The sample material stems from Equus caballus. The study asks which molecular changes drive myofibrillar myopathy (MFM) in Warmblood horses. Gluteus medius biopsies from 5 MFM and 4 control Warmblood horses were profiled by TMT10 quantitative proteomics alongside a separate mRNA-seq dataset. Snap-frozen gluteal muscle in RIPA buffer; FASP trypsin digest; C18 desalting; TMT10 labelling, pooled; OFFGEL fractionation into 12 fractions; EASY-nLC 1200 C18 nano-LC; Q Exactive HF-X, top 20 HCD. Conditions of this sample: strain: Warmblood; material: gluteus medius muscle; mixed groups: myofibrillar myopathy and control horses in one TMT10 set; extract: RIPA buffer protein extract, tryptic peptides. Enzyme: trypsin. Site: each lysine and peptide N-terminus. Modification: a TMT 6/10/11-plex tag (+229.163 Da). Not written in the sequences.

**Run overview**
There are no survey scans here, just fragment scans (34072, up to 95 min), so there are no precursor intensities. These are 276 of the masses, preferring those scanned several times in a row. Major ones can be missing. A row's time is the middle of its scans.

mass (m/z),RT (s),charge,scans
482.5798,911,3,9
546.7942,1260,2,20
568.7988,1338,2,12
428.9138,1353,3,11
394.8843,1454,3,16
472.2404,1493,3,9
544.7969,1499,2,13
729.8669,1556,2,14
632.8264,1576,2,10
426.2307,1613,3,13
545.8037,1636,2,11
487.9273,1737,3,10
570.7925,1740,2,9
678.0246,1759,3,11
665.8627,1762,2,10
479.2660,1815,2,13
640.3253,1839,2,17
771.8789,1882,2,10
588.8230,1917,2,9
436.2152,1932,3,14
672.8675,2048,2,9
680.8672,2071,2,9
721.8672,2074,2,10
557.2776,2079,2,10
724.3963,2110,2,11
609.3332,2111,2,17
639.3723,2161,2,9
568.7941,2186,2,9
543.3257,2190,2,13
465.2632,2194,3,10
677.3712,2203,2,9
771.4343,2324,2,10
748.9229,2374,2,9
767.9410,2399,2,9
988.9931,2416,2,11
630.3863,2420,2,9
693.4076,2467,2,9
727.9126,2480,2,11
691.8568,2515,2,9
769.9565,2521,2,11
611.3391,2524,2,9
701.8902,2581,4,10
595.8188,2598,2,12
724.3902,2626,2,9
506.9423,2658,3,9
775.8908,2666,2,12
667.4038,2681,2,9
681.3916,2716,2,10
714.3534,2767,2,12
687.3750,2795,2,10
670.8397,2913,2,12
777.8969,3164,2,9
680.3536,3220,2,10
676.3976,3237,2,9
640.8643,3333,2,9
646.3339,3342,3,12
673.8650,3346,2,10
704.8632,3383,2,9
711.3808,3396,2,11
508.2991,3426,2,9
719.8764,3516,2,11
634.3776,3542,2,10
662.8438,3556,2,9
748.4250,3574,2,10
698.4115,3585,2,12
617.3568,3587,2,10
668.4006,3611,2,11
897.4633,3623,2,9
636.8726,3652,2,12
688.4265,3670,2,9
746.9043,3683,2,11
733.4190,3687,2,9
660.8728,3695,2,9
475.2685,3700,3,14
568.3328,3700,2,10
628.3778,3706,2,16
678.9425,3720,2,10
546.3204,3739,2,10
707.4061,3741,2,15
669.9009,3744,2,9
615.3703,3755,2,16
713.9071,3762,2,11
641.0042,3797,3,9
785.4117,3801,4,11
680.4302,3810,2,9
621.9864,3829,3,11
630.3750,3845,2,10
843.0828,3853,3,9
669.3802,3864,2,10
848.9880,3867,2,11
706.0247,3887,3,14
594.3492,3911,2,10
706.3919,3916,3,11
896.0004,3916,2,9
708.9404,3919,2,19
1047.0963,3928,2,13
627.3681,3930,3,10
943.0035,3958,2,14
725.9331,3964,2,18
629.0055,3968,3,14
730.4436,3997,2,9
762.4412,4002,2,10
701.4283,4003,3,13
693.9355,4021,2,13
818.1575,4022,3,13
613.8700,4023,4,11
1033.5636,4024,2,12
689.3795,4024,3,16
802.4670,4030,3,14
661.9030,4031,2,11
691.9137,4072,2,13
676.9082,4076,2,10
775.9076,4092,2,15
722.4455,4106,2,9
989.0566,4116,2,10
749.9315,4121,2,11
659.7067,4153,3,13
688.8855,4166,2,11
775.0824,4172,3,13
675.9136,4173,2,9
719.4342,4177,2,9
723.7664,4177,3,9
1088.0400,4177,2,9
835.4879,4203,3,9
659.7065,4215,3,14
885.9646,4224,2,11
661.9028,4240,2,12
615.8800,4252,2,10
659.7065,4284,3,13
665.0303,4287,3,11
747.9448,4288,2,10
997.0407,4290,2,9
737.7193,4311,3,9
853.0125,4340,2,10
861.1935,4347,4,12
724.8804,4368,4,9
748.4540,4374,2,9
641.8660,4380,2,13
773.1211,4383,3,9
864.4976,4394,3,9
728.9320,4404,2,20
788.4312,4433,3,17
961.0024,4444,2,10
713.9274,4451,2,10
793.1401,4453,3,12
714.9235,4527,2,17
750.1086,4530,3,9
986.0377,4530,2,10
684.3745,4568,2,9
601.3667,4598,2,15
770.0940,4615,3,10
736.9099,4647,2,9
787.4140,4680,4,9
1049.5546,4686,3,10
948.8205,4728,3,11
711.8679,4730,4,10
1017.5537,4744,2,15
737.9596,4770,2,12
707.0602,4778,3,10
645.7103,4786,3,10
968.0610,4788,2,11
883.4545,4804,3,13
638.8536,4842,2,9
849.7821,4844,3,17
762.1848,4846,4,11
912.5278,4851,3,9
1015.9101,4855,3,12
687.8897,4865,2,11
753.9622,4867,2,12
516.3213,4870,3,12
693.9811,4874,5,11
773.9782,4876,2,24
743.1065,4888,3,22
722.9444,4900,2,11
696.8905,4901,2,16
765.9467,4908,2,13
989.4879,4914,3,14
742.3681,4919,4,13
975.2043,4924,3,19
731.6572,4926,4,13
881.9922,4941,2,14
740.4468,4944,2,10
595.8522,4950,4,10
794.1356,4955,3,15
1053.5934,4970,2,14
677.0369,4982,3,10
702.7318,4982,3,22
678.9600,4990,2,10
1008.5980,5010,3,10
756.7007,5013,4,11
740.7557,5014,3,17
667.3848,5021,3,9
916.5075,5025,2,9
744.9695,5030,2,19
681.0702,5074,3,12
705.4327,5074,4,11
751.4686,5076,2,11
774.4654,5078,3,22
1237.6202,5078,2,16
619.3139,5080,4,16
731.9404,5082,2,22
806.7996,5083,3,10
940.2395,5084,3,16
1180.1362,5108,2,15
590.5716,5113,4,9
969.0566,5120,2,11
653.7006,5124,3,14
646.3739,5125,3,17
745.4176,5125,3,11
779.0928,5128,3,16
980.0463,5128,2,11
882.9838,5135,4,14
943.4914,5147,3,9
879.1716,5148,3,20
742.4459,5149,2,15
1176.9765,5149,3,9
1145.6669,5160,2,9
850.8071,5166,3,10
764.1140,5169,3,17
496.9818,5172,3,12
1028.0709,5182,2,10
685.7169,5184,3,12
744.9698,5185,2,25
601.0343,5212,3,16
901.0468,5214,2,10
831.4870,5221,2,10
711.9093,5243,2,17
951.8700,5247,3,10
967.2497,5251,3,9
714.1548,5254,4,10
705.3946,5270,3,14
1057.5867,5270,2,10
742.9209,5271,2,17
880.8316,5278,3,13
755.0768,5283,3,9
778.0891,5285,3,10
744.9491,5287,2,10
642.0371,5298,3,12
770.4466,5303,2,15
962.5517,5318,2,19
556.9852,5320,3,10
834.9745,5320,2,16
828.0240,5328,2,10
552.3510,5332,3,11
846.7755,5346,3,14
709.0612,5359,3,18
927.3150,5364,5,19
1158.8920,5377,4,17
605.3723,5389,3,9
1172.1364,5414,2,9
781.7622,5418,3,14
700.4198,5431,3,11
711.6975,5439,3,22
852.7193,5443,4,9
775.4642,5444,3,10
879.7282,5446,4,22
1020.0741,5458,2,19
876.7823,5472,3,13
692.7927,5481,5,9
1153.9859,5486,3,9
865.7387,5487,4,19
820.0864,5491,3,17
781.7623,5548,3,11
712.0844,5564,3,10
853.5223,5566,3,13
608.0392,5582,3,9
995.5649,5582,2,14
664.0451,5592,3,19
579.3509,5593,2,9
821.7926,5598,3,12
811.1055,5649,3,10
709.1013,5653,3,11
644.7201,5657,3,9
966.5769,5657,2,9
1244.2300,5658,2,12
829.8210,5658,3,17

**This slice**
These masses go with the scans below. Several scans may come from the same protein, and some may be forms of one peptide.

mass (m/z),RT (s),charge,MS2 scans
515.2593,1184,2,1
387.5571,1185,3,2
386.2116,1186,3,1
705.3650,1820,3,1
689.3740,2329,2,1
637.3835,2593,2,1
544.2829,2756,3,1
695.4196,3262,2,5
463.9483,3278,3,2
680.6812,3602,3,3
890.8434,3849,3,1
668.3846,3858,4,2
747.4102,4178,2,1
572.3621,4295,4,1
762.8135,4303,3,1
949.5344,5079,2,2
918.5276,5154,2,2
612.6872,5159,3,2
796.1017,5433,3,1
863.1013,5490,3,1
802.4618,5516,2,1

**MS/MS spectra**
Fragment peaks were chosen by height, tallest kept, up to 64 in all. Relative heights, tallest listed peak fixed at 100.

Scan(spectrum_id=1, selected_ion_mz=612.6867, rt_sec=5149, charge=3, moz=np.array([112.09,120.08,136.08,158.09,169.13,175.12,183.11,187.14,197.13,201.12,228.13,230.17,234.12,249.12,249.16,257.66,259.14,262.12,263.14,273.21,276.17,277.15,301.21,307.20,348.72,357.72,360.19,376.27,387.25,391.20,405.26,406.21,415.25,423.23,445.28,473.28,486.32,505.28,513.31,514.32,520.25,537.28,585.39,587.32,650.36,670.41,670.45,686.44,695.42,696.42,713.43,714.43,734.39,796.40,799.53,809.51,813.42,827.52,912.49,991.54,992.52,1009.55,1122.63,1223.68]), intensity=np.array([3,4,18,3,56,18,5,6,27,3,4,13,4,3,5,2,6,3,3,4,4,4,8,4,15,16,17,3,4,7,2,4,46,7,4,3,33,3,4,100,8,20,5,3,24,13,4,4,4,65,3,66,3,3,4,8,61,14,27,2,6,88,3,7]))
Assignment: ANVVTLPVYLNFTR
Probability correct: 0.99
From: Cytoplasmic dynein 1 heavy chain 1 (DYNC1H1, A0A9L0TRH1)
Identified fragments:
112.09 immonium R-17
120.08 immonium F
136.08 immonium Y
158.09 y1-17
169.13 internal-PV-28
175.12 y1
183.11 internal-VT-18
197.13 internal-PV
201.12 internal-VT
228.13 internal-LN
230.17 tag ion
234.12 internal-NF-28
249.12 internal-FT
249.16 internal-YL-28
259.14 y2-17
262.12 internal-NF
263.14 internal-VY
273.21 a1
276.17 y2
277.15 internal-YL
301.21 b1
360.19 internal-PVY
387.25 a2
391.20 internal-YLN
406.21 y3-17
415.25 b2
423.23 y3
473.28 internal-LPVY
486.32 a3
505.28 y8^2+
514.32 b3
520.25 y4-17
537.28 y4
587.32 internal-PVYLN
650.36 y5
686.44 a5
696.42 b5-18
714.43 b5
734.39 internal-PVYLNF
796.40 y6-17
799.53 a6
809.51 b6-18
813.42 y6
827.52 b6
912.49 y7
991.54 y8-18
992.52 y8-17
1009.55 y8
1122.63 y9
1223.68 y10

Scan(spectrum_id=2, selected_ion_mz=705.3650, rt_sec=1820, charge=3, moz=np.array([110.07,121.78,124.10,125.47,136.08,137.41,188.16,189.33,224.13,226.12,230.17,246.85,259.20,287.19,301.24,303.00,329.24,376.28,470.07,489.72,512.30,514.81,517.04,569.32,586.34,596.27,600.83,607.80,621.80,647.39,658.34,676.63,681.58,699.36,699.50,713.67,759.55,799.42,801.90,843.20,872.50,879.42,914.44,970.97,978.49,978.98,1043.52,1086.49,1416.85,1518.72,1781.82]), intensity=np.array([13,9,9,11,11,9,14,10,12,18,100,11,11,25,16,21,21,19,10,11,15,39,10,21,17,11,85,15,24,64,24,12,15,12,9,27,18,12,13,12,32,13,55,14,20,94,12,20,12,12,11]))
Assignment: GPQGTEDGDRPQPSSK
Probability correct: 0.99
From: Metabolism of cobalamin associated B (MMAB, A0A5F5PJM7)
Identified fragments:
226.12 internal-PQ
230.17 tag ion
259.20 a1
287.19 b1
376.28 y1
512.30 b3
514.81 y7^2+
569.32 b4
600.83 y9^2+
621.80 b10^2+
647.39 y4
658.34 y10^2+
699.36 parent-18^3+
799.42 b6
801.90 y13^2+
872.50 y6
914.44 b7
1086.49 b9

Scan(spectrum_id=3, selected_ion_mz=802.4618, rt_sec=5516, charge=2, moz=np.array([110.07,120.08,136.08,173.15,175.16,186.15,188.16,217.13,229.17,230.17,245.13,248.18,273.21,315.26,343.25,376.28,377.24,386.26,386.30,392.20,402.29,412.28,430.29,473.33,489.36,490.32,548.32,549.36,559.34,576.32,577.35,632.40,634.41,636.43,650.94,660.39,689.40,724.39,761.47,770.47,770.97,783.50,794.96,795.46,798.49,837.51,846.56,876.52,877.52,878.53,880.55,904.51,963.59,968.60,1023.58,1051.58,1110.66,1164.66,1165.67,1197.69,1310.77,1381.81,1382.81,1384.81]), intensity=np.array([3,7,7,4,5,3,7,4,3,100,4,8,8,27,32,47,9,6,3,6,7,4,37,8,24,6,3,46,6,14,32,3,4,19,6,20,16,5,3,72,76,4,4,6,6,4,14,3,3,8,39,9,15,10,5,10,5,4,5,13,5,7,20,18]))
Assignment: LSFM[Oxidation]PFFLK
Probability correct: 0.99
From: Dihydrolipoamide acetyltransferase component of pyruvate dehydrogenase complex (DBT, A0A3Q2I278)
Identified fragments:
120.08 immonium F
230.17 tag ion
315.26 a1
343.25 b1
376.28 y1
392.20 internal-PFF
402.29 a2
412.28 b2-18
430.29 b2
489.36 y2
549.36 a3
559.34 b3-18
577.35 b3
636.43 y3
660.39 b4-64
724.39 b4
770.47 parent-64^2+
770.97 parent-64^2+ 13C
783.50 y4
880.55 y5
904.51 b6-64
963.59 y6-64
1051.58 b7-64
1110.66 y7-64
1164.66 b8-64
1165.67 b8-64 13C
1197.69 y8-64

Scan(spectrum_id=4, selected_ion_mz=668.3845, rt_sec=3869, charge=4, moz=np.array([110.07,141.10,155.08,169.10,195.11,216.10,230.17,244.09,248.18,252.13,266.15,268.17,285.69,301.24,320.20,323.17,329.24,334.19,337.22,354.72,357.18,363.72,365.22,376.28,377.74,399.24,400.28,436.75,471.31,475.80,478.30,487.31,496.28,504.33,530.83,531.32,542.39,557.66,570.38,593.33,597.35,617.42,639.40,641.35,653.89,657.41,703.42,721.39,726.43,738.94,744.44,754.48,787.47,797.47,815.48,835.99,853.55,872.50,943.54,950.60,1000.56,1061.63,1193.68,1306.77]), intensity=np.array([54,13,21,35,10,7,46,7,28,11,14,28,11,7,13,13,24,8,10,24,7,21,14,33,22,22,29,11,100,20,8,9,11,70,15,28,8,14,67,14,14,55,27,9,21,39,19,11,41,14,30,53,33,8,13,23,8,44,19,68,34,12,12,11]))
Assignment: VAAVSSAGAGPPAVLDQPVHIQK
Probability correct: 0.99
From: Myosin-binding protein H (MYBPH, F6VIP2)
Identified fragments:
110.07 immonium H
141.10 internal-PA-28
155.08 internal-GP
169.10 internal-PA
195.11 internal-PP
216.10 internal-SAG
230.17 tag ion
244.09 internal-DQ
252.13 internal-GPP
266.15 internal-PPA
268.17 internal-PAV
301.24 a1
323.17 internal-AGPP
329.24 b1
334.19 internal-PVH
357.18 internal-LDQ
365.22 internal-PPAV
376.28 y1
377.74 y4^2+
400.28 b2
471.31 b3
475.80 y6^2+
478.30 internal-PPAVL
487.31 y2-17
496.28 internal-PAVLD
504.33 y2
531.32 y7-17^2+
542.39 a4
557.66 y13^3+
570.38 b4
593.33 internal-PPAVLD
597.35 y8^2+
617.42 y3
639.40 b5-18
653.89 y9^2+
657.41 b5
703.42 y10^2+
726.43 b6-18
738.94 y11^2+
744.44 b6
754.48 y4
787.47 y12^2+
797.47 b7-18
815.48 b7
835.99 y13^2+
853.55 y5
872.50 b8
943.54 b9
950.60 y6
1000.56 b10
1061.63 y7-17
1193.68 y8
1306.77 y9

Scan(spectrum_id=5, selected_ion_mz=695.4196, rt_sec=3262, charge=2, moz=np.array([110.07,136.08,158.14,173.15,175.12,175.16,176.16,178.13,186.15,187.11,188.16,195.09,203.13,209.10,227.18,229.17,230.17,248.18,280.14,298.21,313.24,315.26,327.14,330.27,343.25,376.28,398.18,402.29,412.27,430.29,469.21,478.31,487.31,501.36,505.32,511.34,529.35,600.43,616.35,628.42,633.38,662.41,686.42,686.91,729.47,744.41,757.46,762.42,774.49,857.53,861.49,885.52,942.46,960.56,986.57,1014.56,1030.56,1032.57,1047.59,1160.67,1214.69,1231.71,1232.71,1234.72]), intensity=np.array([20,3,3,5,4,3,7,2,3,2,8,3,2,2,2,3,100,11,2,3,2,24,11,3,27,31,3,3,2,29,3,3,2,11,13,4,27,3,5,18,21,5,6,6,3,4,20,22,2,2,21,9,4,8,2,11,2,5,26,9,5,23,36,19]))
Assignment: LSVVEQEK
Probability correct: 0.99
From: phosphopyruvate hydratase (ENO1, A0A3Q2IEM4)
Identified fragments:
187.11 internal-SV
230.17 tag ion
315.26 a1
343.25 b1
376.28 y1
402.29 a2
412.27 b2-18
430.29 b2
487.31 y2-18
501.36 a3
505.32 y2
511.34 b3-18
529.35 b3
600.43 a4
616.35 y3-17
628.42 b4
633.38 y3
686.42 parent-18^2+
686.91 parent-17^2+
729.47 a5
744.41 y4-18
757.46 b5
762.42 y4
857.53 a6
861.49 y5
885.52 b6
960.56 y6
986.57 a7
1014.56 b7
1030.56 y7-17
1047.59 y7

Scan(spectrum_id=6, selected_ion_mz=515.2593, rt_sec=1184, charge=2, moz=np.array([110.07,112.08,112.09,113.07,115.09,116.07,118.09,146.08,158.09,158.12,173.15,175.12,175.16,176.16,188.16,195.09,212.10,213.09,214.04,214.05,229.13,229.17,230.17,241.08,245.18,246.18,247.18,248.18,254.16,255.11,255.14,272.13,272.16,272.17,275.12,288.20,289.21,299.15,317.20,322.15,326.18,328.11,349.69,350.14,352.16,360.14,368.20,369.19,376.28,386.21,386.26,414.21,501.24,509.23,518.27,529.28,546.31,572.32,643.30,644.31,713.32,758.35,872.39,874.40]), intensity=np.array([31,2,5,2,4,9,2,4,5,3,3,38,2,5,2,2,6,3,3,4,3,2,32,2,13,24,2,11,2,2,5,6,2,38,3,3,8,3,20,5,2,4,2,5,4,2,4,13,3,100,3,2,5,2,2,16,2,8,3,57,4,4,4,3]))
Assignment: SPDDPNR
Probability correct: 0.95
From: phosphopyruvate hydratase (ENO1, A0A3Q2IEM4)
Identified fragments:
112.09 immonium R-17
158.09 y1-17
175.12 y1
212.10 internal-PN
213.09 internal-PD
230.17 tag ion
272.13 y2-17
289.21 a1
317.20 b1
328.11 internal-PDD
368.20 y3-18
369.19 y3-17
386.21 y3
386.26 a2
501.24 y4
529.28 b3
644.31 b4
713.32 y6

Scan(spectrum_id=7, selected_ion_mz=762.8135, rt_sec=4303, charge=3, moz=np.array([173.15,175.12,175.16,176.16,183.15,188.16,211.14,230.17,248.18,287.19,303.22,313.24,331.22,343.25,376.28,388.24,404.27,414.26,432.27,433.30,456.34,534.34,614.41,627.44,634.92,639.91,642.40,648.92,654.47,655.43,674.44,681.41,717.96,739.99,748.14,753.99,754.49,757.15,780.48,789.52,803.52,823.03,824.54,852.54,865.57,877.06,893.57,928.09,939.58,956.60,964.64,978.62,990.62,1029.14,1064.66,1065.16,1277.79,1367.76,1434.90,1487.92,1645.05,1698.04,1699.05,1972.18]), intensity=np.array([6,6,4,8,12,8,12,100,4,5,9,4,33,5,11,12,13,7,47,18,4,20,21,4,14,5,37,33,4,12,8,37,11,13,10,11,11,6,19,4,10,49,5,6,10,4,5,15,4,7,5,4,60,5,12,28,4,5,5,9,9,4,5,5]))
Assignment: TTPIPISKPLVFTGK
Probability correct: 0.99
From: Dihydrolipoamide acetyltransferase component of pyruvate dehydrogenase complex (DBT, A0A3Q2I278)
Identified fragments:
183.15 internal-PI-28
211.14 internal-PI
230.17 tag ion
303.22 a1
331.22 b1
376.28 y1
404.27 a2
414.26 b2-18
432.27 b2
433.30 y2
534.34 y3
614.41 a4
639.91 b8-18^2+
642.40 b4
648.92 b8^2+
655.43 internal-PISK
674.44 y8^2+
681.41 y4
717.96 y9^2+
753.99 b10^2+
754.49 b10^2+ 13C
757.15 parent-17^3+
780.48 y5
803.52 b11^2+
823.03 y11^2+
824.54 a6
852.54 b6
865.57 internal-PIPISK
877.06 b12^2+
893.57 y6
928.09 y13^2+
939.58 b7
978.62 y14^2+
990.62 y7
1434.90 y9
1645.05 y11

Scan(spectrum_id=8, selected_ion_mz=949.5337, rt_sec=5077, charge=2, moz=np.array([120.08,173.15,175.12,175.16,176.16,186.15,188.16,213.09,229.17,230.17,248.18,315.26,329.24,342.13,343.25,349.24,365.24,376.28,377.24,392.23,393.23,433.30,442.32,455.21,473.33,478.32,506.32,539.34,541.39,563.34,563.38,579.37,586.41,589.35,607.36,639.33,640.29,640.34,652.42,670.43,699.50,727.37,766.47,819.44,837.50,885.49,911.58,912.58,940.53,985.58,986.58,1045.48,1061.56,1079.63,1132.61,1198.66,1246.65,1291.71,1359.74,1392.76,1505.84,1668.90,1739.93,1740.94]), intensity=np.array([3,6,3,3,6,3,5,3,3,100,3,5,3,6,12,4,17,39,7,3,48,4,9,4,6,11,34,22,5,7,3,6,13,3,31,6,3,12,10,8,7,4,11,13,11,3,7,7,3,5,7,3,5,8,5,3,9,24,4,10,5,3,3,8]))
Assignment: YITPDELANLYK
Probability correct: 0.99
From: phosphopyruvate hydratase (ENO1, A0A3Q2IEM4)
Identified fragments:
213.09 internal-PD
230.17 tag ion
342.13 internal-PDE
365.24 a1
376.28 y1
393.23 b1
455.21 internal-PDEL
478.32 a2
506.32 b2
539.34 y2
579.37 a3
589.35 b3-18
607.36 b3
640.29 internal-PDELAN
652.42 y3
766.47 y4
819.44 b5
837.50 y5
940.53 parent-18^2+
1061.56 b7
1079.63 y7
1132.61 b8
1246.65 b9
1291.71 y9
1359.74 b10
1392.76 y10
1505.84 y11
Apparently also in the isolation window: LVVEISDPDLPLK (2+, m/z 948.57): b2 442.32, b3 541.39, y3 586.41, b4 670.43, y4 699.50, y6 911.58, b7 985.58

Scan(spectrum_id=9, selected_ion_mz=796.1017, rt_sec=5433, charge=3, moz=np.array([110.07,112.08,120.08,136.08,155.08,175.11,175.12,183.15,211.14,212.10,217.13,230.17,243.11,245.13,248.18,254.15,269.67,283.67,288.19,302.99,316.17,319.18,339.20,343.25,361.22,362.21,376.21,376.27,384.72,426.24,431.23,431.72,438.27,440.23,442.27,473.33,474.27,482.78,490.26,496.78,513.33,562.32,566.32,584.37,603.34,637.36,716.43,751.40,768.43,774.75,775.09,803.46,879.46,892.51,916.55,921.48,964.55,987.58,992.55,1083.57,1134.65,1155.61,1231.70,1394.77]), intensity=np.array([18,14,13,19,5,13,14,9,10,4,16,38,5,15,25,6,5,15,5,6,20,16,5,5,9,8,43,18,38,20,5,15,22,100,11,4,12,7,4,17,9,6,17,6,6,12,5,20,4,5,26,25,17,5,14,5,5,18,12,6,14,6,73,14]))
Assignment: AHQANQLYPFAISLIESVR
Probability correct: 0.99
From: Cytoplasmic dynein 1 heavy chain 1 (DYNC1H1, A0A9L0TRH1)
Identified fragments:
110.07 immonium H
120.08 immonium F
136.08 immonium Y
175.12 y1
217.13 internal-PF-28
230.17 tag ion
243.11 internal-NQ
245.13 internal-PF
283.67 b3^2+
316.17 internal-PFA
319.18 b4^2+
361.22 y3
376.21 b5^2+
431.23 b6-18^2+
431.72 b6-17^2+
438.27 b2
440.23 b6^2+
490.26 y4
496.78 b7^2+
566.32 b3
603.34 y5
637.36 b4
716.43 y6
751.40 b5
803.46 y7
879.46 b6
916.55 y8
964.55 a7
987.58 y9
992.55 b7
1134.65 y10
1155.61 b8
1231.70 y11
1394.77 y12

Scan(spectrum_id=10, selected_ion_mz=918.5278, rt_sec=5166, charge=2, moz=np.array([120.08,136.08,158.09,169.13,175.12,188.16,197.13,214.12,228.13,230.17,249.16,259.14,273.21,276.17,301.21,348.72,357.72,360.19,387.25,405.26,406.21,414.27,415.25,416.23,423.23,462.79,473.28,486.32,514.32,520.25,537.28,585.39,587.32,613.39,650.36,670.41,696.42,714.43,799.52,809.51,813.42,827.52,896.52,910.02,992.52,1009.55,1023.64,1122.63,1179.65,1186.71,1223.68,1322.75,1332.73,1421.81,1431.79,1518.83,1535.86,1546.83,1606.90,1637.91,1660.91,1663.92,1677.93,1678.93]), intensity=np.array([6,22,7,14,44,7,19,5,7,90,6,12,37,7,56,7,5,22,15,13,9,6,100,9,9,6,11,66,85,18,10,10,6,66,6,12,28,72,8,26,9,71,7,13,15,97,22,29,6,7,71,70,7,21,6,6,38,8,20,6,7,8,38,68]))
The same neutral mass as scan 1, at another charge and at about the same time. The peaks in common include scan 1's y2, y3, y4, y5, y6, y8, y9 and y10.
Assignment: ANVVTLPVYLNFTR
Probability correct: 0.99
From: Cytoplasmic dynein 1 heavy chain 1 (DYNC1H1, A0A9L0TRH1)
Identified fragments:
120.08 immonium F
136.08 immonium Y
158.09 y1-17
169.13 internal-PV-28
175.12 y1
197.13 internal-PV
214.12 internal-NV
228.13 internal-LN
230.17 tag ion
259.14 y2-17
273.21 a1
276.17 y2
301.21 b1
360.19 internal-PVY
387.25 a2
406.21 y3-17
415.25 b2
423.23 y3
473.28 internal-LPVY
486.32 a3
514.32 b3
520.25 y4-17
537.28 y4
585.39 a4
587.32 internal-PVYLN
613.39 b4
650.36 y5
696.42 b5-18
714.43 b5
799.52 a6
809.51 b6-18
813.42 y6
827.52 b6
910.02 parent-17^2+
992.52 y8-17
1009.55 y8
1023.64 b8
1122.63 y9
1186.71 b9
1223.68 y10
1322.75 y11
1421.81 y12
1518.83 y13-17
1535.86 y13

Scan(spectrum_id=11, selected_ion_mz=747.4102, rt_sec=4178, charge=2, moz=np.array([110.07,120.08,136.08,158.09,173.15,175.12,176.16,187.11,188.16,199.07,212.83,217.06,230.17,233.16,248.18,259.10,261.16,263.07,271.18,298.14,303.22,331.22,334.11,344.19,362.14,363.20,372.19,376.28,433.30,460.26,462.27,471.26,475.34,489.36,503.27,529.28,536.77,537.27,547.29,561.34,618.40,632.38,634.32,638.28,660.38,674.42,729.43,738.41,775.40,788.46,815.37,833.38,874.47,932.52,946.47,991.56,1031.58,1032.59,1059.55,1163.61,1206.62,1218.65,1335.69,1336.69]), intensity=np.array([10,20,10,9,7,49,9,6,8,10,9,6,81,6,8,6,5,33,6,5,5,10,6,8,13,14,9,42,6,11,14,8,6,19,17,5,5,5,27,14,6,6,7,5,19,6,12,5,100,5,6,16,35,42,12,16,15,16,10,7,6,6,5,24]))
Assignment: TGDQDSILFIR
Probability correct: 0.99
From: Myosin-binding protein H (MYBPH, F6VIP2)
Identified fragments:
120.08 immonium F
158.09 y1-17
175.12 y1
230.17 tag ion
271.18 y2-17
303.22 a1
331.22 b1
503.27 b3
738.41 parent-18^2+
815.37 b6-18
833.38 b6
946.47 b7
991.56 y8
1059.55 b8
1163.61 y10
1206.62 b9
Apparently also in the isolation window: TESIDVM[Oxidation]DAVGSNIVVSTR (3+, m/z 746.72): y3 363.20, b2 460.26, y4 462.27, b3 547.29, y5 561.34, b4 660.38, y6 674.42, b5 775.40, y7 788.46, b6 874.47, y9 932.52, y10 1031.58

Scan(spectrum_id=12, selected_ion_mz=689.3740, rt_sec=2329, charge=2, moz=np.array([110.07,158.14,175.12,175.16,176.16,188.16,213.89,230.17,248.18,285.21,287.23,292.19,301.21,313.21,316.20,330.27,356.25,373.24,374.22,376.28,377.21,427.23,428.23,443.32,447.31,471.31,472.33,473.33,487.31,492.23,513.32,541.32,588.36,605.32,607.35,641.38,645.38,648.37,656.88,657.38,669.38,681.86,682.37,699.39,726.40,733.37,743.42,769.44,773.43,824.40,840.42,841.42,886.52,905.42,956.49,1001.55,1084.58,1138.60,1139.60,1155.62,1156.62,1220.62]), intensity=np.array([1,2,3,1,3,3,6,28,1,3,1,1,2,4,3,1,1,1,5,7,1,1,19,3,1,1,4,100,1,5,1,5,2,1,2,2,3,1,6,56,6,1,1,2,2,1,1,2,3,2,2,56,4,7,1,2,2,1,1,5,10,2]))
Assignment: M[Oxidation]DIQGDPK
Probability correct: 0.99
From: Myosin-binding protein H (MYBPH, F6VIP2)
Identified fragments:
230.17 tag ion
376.28 y1
377.21 b1
428.23 b2-64
473.33 y2
492.23 b2
541.32 b3-64
588.36 y3
605.32 b3
645.38 y4
657.38 parent-64^2+
669.38 b4-64
726.40 b5-64
733.37 b4
773.43 y5
841.42 b6-64
886.52 y6
905.42 b6
1001.55 y7

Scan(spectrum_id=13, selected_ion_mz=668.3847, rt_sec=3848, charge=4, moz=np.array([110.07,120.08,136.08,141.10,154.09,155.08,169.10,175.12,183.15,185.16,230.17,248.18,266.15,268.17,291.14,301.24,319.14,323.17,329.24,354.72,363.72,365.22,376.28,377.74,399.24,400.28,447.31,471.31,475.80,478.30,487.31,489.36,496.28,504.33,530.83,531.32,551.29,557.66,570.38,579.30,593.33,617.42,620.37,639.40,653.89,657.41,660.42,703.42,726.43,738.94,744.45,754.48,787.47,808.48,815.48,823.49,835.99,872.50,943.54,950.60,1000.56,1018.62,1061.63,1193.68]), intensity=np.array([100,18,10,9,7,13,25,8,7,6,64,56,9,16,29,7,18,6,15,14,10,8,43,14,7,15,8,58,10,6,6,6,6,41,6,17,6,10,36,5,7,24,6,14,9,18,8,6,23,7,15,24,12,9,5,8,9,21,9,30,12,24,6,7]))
Same precursor as scan 4 and at about the same time. Recurring here: scan 4's y6^2+, y8, y9^2+, y10^2+, y11^2+, y12^2+, y13^2+ and y13^3+.
Assignment: VAAVSSAGAGPPAVLDQPVHIQK
Probability correct: 0.99
From: Myosin-binding protein H (MYBPH, F6VIP2)
Identified fragments:
110.07 immonium H
141.10 internal-PA-28
155.08 internal-GP
169.10 internal-PA
230.17 tag ion
266.15 internal-PPA
268.17 internal-PAV
301.24 a1
323.17 internal-AGPP
329.24 b1
365.22 internal-PPAV
376.28 y1
377.74 y4^2+
400.28 b2
471.31 b3
475.80 y6^2+
478.30 internal-PPAVL
487.31 y2-17
496.28 internal-PAVLD
504.33 y2
531.32 y7-17^2+
557.66 y13^3+
570.38 b4
593.33 internal-PPAVLD
617.42 y3
639.40 b5-18
653.89 y9^2+
657.41 b5
703.42 y10^2+
726.43 b6-18
738.94 y11^2+
744.45 b6
754.48 y4
787.47 y12^2+
815.48 b7
835.99 y13^2+
872.50 b8
943.54 b9
950.60 y6
1000.56 b10
1061.63 y7-17
1193.68 y8

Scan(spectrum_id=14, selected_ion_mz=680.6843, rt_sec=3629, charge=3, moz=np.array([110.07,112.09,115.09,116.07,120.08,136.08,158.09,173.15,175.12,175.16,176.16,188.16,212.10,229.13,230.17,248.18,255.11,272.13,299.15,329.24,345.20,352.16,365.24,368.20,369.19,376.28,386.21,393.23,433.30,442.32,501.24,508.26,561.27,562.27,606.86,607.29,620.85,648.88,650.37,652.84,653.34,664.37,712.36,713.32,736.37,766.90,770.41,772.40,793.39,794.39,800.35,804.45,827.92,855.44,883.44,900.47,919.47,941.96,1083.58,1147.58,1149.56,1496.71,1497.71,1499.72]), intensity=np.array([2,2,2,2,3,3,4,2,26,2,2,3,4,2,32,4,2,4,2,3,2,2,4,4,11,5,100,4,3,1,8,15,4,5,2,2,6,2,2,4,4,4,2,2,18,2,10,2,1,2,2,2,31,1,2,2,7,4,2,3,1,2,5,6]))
Relative to scan 6, the neutral mass is about 1010.53 Da heavier. The peaks in common include that scan's y1, y3, y4 and y6.
Assignment: YDLDFKSPDDPNR
Probability correct: 0.99
From: phosphopyruvate hydratase (ENO1, A0A3Q2IEM4)
Identified fragments:
112.09 immonium R-17
120.08 immonium F
136.08 immonium Y
158.09 y1-17
175.12 y1
212.10 internal-PN
230.17 tag ion
272.13 y2-17
365.24 a1
368.20 y3-18
369.19 y3-17
386.21 y3
393.23 b1
501.24 y4
508.26 b2
620.85 b6^2+
652.84 y9^2+
653.34 y9^2+ 13C
664.37 b7^2+
713.32 y6
736.37 b4
766.90 y11^2+
770.41 b9^2+
800.35 y7
827.92 b10^2+
855.44 a5
883.44 b5

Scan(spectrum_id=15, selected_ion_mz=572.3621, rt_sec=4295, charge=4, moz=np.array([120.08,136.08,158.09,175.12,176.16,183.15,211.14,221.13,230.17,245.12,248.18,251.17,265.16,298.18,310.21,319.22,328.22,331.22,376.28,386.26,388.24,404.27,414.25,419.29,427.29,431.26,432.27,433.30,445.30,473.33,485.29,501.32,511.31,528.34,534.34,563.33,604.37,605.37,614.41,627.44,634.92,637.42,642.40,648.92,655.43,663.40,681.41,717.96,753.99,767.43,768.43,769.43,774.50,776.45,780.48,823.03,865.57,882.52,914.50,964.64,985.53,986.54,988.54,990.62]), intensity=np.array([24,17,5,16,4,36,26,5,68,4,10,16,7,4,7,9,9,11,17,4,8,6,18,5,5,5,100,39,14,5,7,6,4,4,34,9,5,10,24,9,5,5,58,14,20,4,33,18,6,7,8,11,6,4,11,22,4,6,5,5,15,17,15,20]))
Same neutral mass as scan 7, in a different charge state and at about the same time. Shared peaks include scan 7's y1, y2, y3, y4, y5, y7, y9^2+ and y11^2+.
Assignment: TTPIPISKPLVFTGK
Probability correct: 0.99
From: Dihydrolipoamide acetyltransferase component of pyruvate dehydrogenase complex (DBT, A0A3Q2I278)
Identified fragments:
120.08 immonium F
183.15 internal-PI-28
211.14 internal-PI
230.17 tag ion
298.18 internal-PIS
310.21 internal-PLV
331.22 b1
376.28 y1
404.27 a2
414.25 b2-18
427.29 internal-SK-18
432.27 b2
433.30 y2
445.30 internal-SK
501.32 a3
511.31 b3-18
534.34 y3
614.41 a4
642.40 b4
648.92 b8^2+
655.43 internal-PISK
663.40 y4-18
681.41 y4
717.96 y9^2+
753.99 b10^2+
774.50 y10^2+
780.48 y5
823.03 y11^2+
865.57 internal-PIPISK
990.62 y7

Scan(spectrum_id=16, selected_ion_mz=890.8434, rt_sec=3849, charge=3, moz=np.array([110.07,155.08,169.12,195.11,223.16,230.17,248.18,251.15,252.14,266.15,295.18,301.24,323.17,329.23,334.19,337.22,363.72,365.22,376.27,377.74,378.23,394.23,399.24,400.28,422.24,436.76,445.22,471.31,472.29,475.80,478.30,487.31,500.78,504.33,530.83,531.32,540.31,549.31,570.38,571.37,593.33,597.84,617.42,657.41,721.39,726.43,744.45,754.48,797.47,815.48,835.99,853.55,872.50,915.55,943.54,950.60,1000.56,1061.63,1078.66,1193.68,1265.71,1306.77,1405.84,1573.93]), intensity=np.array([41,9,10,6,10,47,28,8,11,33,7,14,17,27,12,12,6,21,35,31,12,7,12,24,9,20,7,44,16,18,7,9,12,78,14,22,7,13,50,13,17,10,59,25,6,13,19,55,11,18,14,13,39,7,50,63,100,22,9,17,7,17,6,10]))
The same neutral mass as scan 4, at another charge and at about the same time. Recurring here: that scan's y4, y4^2+, y5, y6, y6^2+, y8, y9 and y13^2+.
Assignment: VAAVSSAGAGPPAVLDQPVHIQK
Probability correct: 0.99
From: Myosin-binding protein H (MYBPH, F6VIP2)
Identified fragments:
110.07 immonium H
195.11 internal-PP
223.16 internal-HI-28
230.17 tag ion
251.15 internal-HI
252.14 internal-GPP
266.15 internal-PPA
323.17 internal-AGPP
334.19 internal-PVH
365.22 internal-PPAV
376.27 y1
377.74 y4^2+
400.28 b2
471.31 b3
475.80 y6^2+
478.30 internal-PPAVL
487.31 y2-17
504.33 y2
531.32 y7-17^2+
570.38 b4
593.33 internal-PPAVLD
617.42 y3
657.41 b5
726.43 b6-18
744.45 b6
754.48 y4
797.47 b7-18
815.48 b7
835.99 y13^2+
853.55 y5
872.50 b8
915.55 a9
943.54 b9
950.60 y6
1000.56 b10
1061.63 y7-17
1078.66 y7
1193.68 y8
1265.71 b13
1306.77 y9
1405.84 y10
1573.93 y12

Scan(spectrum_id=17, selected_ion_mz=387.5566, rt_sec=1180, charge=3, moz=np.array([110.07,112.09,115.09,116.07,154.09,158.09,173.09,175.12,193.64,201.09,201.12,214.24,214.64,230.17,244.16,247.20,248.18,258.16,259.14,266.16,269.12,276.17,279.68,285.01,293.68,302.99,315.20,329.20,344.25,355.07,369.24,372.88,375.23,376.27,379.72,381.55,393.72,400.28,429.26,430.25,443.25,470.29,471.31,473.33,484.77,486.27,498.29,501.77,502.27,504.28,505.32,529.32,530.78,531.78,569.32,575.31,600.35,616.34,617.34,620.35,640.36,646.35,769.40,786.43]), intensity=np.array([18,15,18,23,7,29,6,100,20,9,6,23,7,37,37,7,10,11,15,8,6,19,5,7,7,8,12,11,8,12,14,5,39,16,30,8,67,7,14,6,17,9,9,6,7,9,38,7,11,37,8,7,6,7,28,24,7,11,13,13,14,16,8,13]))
Assignment: REAAEVTR
Probability correct: 0.99
From: Cytoplasmic dynein 1 heavy chain 1 (DYNC1H1, A0A9L0TRH1)
Identified fragments:
112.09 immonium R-17
158.09 y1-17
173.09 internal-EA-28
175.12 y1
193.64 b1^2+
201.09 internal-EA
201.12 internal-VT
230.17 tag ion
258.16 b2^2+
259.14 y2-17
276.17 y2
293.68 b3^2+
329.20 b4^2+
375.23 y3
381.55 parent-18^3+
393.72 b5^2+
443.25 b6^2+
484.77 b7-18^2+
486.27 y4-18
498.29 b2-17
504.28 y4
569.32 b3-17
575.31 y5
640.36 b4-17
646.35 y6
769.40 b5-17
786.43 b5

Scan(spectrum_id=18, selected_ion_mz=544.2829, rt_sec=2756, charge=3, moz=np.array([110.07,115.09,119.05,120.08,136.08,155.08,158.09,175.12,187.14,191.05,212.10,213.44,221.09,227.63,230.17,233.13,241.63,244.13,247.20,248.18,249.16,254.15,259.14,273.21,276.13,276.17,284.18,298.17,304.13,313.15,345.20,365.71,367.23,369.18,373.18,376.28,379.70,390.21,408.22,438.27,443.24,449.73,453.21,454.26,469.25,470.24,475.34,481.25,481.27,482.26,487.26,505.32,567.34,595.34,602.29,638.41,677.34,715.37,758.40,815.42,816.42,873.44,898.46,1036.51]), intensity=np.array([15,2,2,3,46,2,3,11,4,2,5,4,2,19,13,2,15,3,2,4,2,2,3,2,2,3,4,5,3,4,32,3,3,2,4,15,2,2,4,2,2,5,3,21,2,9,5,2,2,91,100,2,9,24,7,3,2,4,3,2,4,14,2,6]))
Assignment: DHLYGTLDPNTR
Probability correct: 0.99
From: Cytoplasmic dynein 1 heavy chain 1 (DYNC1H1, A0A9L0TRH1)
Identified fragments:
110.07 immonium H
136.08 immonium Y
158.09 y1-17
175.12 y1
212.10 internal-PN
221.09 internal-YG
230.17 tag ion
241.63 b2^2+
244.13 y4^2+
259.14 y2-17
276.17 y2
298.17 b3^2+
313.15 internal-PNT
345.20 b1
373.18 y3-17
379.70 b4^2+
390.21 y3
408.22 b5^2+
449.73 b6-18^2+
454.26 a2
469.25 y4-18
470.24 y4-17
482.26 b2
487.26 y4
567.34 a3
595.34 b3
602.29 y5
715.37 y6
758.40 b4
815.42 b5
816.42 y7
873.44 y8
898.46 b6-18
1036.51 y9

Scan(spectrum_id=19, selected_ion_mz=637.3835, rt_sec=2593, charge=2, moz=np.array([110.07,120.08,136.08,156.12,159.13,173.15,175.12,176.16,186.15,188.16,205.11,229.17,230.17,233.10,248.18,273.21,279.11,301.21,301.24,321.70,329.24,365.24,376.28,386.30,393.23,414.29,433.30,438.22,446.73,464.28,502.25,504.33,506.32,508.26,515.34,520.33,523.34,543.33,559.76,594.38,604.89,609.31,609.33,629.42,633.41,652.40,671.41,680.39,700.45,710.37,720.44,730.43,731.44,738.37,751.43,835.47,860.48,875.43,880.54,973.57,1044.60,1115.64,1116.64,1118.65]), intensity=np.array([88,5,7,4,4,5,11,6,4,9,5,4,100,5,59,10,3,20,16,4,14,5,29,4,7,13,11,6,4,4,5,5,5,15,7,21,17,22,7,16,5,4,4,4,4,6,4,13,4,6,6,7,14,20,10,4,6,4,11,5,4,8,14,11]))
Assignment: ALEHAFK
Probability correct: 0.99
From: Cytoplasmic dynein 1 heavy chain 1 (DYNC1H1, A0A9L0TRH1)
Identified fragments:
110.07 immonium H
120.08 immonium F
230.17 tag ion
273.21 a1
301.21 b1
376.28 y1
386.30 a2
414.29 b2
506.32 y2-17
515.34 a3
523.34 y2
543.33 b3
594.38 y3
652.40 a4
680.39 b4
731.44 y4
751.43 b5
860.48 y5
973.57 y6

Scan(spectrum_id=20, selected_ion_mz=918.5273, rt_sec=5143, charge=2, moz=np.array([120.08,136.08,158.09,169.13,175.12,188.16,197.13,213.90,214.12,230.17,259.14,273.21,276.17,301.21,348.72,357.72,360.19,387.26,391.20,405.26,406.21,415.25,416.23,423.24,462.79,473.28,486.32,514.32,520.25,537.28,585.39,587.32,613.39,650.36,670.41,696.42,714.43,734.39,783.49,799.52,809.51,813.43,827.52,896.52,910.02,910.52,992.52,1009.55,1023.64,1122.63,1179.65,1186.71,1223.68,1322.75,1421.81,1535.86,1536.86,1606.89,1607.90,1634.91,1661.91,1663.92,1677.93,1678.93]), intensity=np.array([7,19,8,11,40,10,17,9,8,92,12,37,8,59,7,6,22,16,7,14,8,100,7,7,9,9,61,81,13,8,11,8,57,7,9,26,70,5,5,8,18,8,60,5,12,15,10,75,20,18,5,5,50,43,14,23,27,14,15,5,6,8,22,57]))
The same precursor as scan 10 and at about the same time. Shared peaks include that scan's y5, y6, y8, y9, y10, y11, y12 and y13.
Assignment: ANVVTLPVYLNFTR
Probability correct: 0.99
From: Cytoplasmic dynein 1 heavy chain 1 (DYNC1H1, A0A9L0TRH1)
Identified fragments:
120.08 immonium F
136.08 immonium Y
158.09 y1-17
169.13 internal-PV-28
175.12 y1
197.13 internal-PV
214.12 internal-NV
230.17 tag ion
259.14 y2-17
273.21 a1
276.17 y2
301.21 b1
360.19 internal-PVY
387.26 a2
391.20 internal-YLN
406.21 y3-17
415.25 b2
423.24 y3
473.28 internal-LPVY
486.32 a3
514.32 b3
520.25 y4-17
537.28 y4
585.39 a4
587.32 internal-PVYLN
613.39 b4
650.36 y5
696.42 b5-18
714.43 b5
734.39 internal-PVYLNF
799.52 a6
809.51 b6-18
813.43 y6
827.52 b6
910.02 parent-17^2+
910.52 parent-17^2+ 13C
992.52 y8-17
1009.55 y8
1023.64 b8
1122.63 y9
1186.71 b9
1223.68 y10
1322.75 y11
1421.81 y12
1535.86 y13
1536.86 y13 13C

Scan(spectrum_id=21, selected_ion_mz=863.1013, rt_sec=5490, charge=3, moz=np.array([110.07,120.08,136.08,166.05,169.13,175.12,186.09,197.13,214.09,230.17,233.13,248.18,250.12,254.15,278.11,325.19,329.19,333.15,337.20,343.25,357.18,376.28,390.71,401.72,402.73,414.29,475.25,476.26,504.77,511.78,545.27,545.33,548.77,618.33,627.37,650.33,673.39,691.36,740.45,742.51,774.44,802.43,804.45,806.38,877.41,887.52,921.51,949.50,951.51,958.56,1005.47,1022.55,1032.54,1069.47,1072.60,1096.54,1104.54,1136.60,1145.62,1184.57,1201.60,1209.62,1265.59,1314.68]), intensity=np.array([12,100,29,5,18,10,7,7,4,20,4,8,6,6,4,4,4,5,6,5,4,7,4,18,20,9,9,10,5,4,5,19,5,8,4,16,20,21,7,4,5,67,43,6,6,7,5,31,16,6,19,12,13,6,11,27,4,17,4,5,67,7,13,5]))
Assignment: LAMQEFM[Oxidation]ILPVGAANFSEAM[Oxidation]R
Probability correct: 0.99
From: phosphopyruvate hydratase (ENO1, A0A3Q2IEM4)
Identified fragments:
120.08 immonium F
175.12 y1
230.17 tag ion
254.15 internal-PVG
325.19 internal-PVGA
329.19 y3-64
333.15 internal-ANF
343.25 b1
414.29 b2
545.27 y5-64
545.33 b3
673.39 b4
774.44 a5
802.43 b5
806.38 y7-64
877.41 y8-64
921.51 a6
949.50 b6
1005.47 y10-64
1032.54 b7-64
1069.47 y10
1096.54 b7
1104.54 y11-64
1145.62 b8-64
1201.60 y12-64
1209.62 b8
1265.59 y12
1314.68 y13-64

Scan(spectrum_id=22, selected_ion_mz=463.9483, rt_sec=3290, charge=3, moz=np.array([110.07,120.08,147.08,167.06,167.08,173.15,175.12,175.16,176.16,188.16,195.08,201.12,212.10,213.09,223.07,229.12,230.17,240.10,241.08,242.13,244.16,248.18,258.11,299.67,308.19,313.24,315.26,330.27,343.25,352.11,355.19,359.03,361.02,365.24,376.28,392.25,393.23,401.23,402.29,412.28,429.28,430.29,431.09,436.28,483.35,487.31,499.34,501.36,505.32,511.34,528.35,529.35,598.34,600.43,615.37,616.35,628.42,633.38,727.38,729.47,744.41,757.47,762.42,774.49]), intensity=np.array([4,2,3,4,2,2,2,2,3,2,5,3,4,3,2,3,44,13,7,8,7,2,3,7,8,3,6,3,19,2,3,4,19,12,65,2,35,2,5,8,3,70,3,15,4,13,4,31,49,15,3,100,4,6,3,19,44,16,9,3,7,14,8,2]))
The same neutral mass as scan 5, in a different charge state and at about the same time. Shared peaks include that scan's b2, b3, b4, b5, y1, y2, y3 and y4.
Assignment: LSVVEQEK
Probability correct: 0.99
From: phosphopyruvate hydratase (ENO1, A0A3Q2IEM4)
Identified fragments:
201.12 internal-VE-28
229.12 internal-VE
230.17 tag ion
240.10 internal-EQ-18
244.16 y2-18^2+
258.11 internal-EQ
308.19 y3-18^2+
315.26 a1
343.25 b1
376.28 y1
402.29 a2
412.28 b2-18
430.29 b2
487.31 y2-18
501.36 a3
505.32 y2
511.34 b3-18
529.35 b3
600.43 a4
615.37 y3-18
616.35 y3-17
628.42 b4
633.38 y3
729.47 a5
744.41 y4-18
757.47 b5
762.42 y4

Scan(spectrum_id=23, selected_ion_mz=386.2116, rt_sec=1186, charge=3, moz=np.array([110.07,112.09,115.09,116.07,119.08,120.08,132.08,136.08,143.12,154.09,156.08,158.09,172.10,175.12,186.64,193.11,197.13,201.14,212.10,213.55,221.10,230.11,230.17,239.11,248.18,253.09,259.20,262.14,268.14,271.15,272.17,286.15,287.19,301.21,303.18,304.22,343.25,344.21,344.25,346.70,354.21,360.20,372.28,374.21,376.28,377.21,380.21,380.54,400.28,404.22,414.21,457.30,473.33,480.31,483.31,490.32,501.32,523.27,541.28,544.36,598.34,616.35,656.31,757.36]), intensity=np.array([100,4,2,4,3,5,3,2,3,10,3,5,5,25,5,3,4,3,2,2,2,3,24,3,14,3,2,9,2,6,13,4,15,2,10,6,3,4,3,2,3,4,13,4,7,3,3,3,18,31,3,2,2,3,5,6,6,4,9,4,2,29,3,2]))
Assignment: GITDHTQR
Probability correct: 0.99
From: Cytoplasmic dynein 1 heavy chain 1 (DYNC1H1, A0A9L0TRH1)
Identified fragments:
110.07 immonium H
112.09 immonium R-17
158.09 y1-17
175.12 y1
212.10 internal-TQ-18
221.10 internal-HT-18
230.11 internal-TQ
230.17 tag ion
239.11 internal-HT
253.09 internal-DH
259.20 a1
262.14 y4-18^2+
271.15 y4^2+
286.15 y2-17
287.19 b1
303.18 y2
372.28 a2
377.21 b5^2+
380.21 parent-18^3+
380.54 parent-18^3+ 13C
400.28 b2
404.22 y3
473.33 a3
483.31 b3-18
501.32 b3
523.27 y4-18
541.28 y4
598.34 b4-18
616.35 b4
656.31 y5
757.36 y6

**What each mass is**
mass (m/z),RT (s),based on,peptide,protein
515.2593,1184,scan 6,SPDDPNR,ENO1
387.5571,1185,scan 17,REAAEVTR,DYNC1H1
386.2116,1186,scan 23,GITDHTQR,DYNC1H1
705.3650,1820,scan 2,GPQGTEDGDRPQPSSK,MMAB
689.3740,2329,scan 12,M[Oxidation]DIQGDPK,MYBPH
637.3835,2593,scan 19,ALEHAFK,DYNC1H1
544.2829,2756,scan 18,DHLYGTLDPNTR,DYNC1H1
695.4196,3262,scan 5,LSVVEQEK,ENO1
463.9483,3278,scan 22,LSVVEQEK,ENO1
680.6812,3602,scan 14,YDLDFKSPDDPNR,ENO1
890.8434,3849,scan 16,VAAVSSAGAGPPAVLDQPVHIQK,MYBPH
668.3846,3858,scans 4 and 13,VAAVSSAGAGPPAVLDQPVHIQK,MYBPH
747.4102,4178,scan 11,TGDQDSILFIR,MYBPH
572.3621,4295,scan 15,TTPIPISKPLVFTGK,DBT
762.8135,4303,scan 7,TTPIPISKPLVFTGK,DBT
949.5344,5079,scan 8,YITPDELANLYK,ENO1
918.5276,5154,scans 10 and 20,ANVVTLPVYLNFTR,DYNC1H1
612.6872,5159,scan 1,ANVVTLPVYLNFTR,DYNC1H1
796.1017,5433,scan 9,AHQANQLYPFAISLIESVR,DYNC1H1
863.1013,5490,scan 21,LAMQEFM[Oxidation]ILPVGAANFSEAM[Oxidation]R,ENO1
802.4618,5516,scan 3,LSFM[Oxidation]PFFLK,DBT

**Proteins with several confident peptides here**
- Scans 1, 9, 10, 17, 18, 19, 20 and 23: 6 peptides of Cytoplasmic dynein 1 heavy chain 1 (DYNC1H1, A0A9L0TRH1). These scans cover residues 768-786, 2235-2246, 2409-2415, 3748-3755, 3821-3828 and 4575-4588 of its 4619 residues.
- Scans 3, 7 and 15: 2 peptides of Dihydrolipoamide acetyltransferase component of pyruvate dehydrogenase complex (DBT, A0A3Q2I278). These scans cover residues 234-248 and 303-311 of its 480 residues.
- Scans 4, 11, 12, 13 and 16: 3 peptides of Myosin-binding protein H (MYBPH, F6VIP2). These scans cover residues 187-209, 266-276 and 462-469 of its 519 residues.
- Scans 5, 6, 8, 14, 21 and 22: 5 peptides of phosphopyruvate hydratase (ENO1, A0A3Q2IEM4). These scans cover residues 205-212, 286-306 and 380-404 of its 557 residues.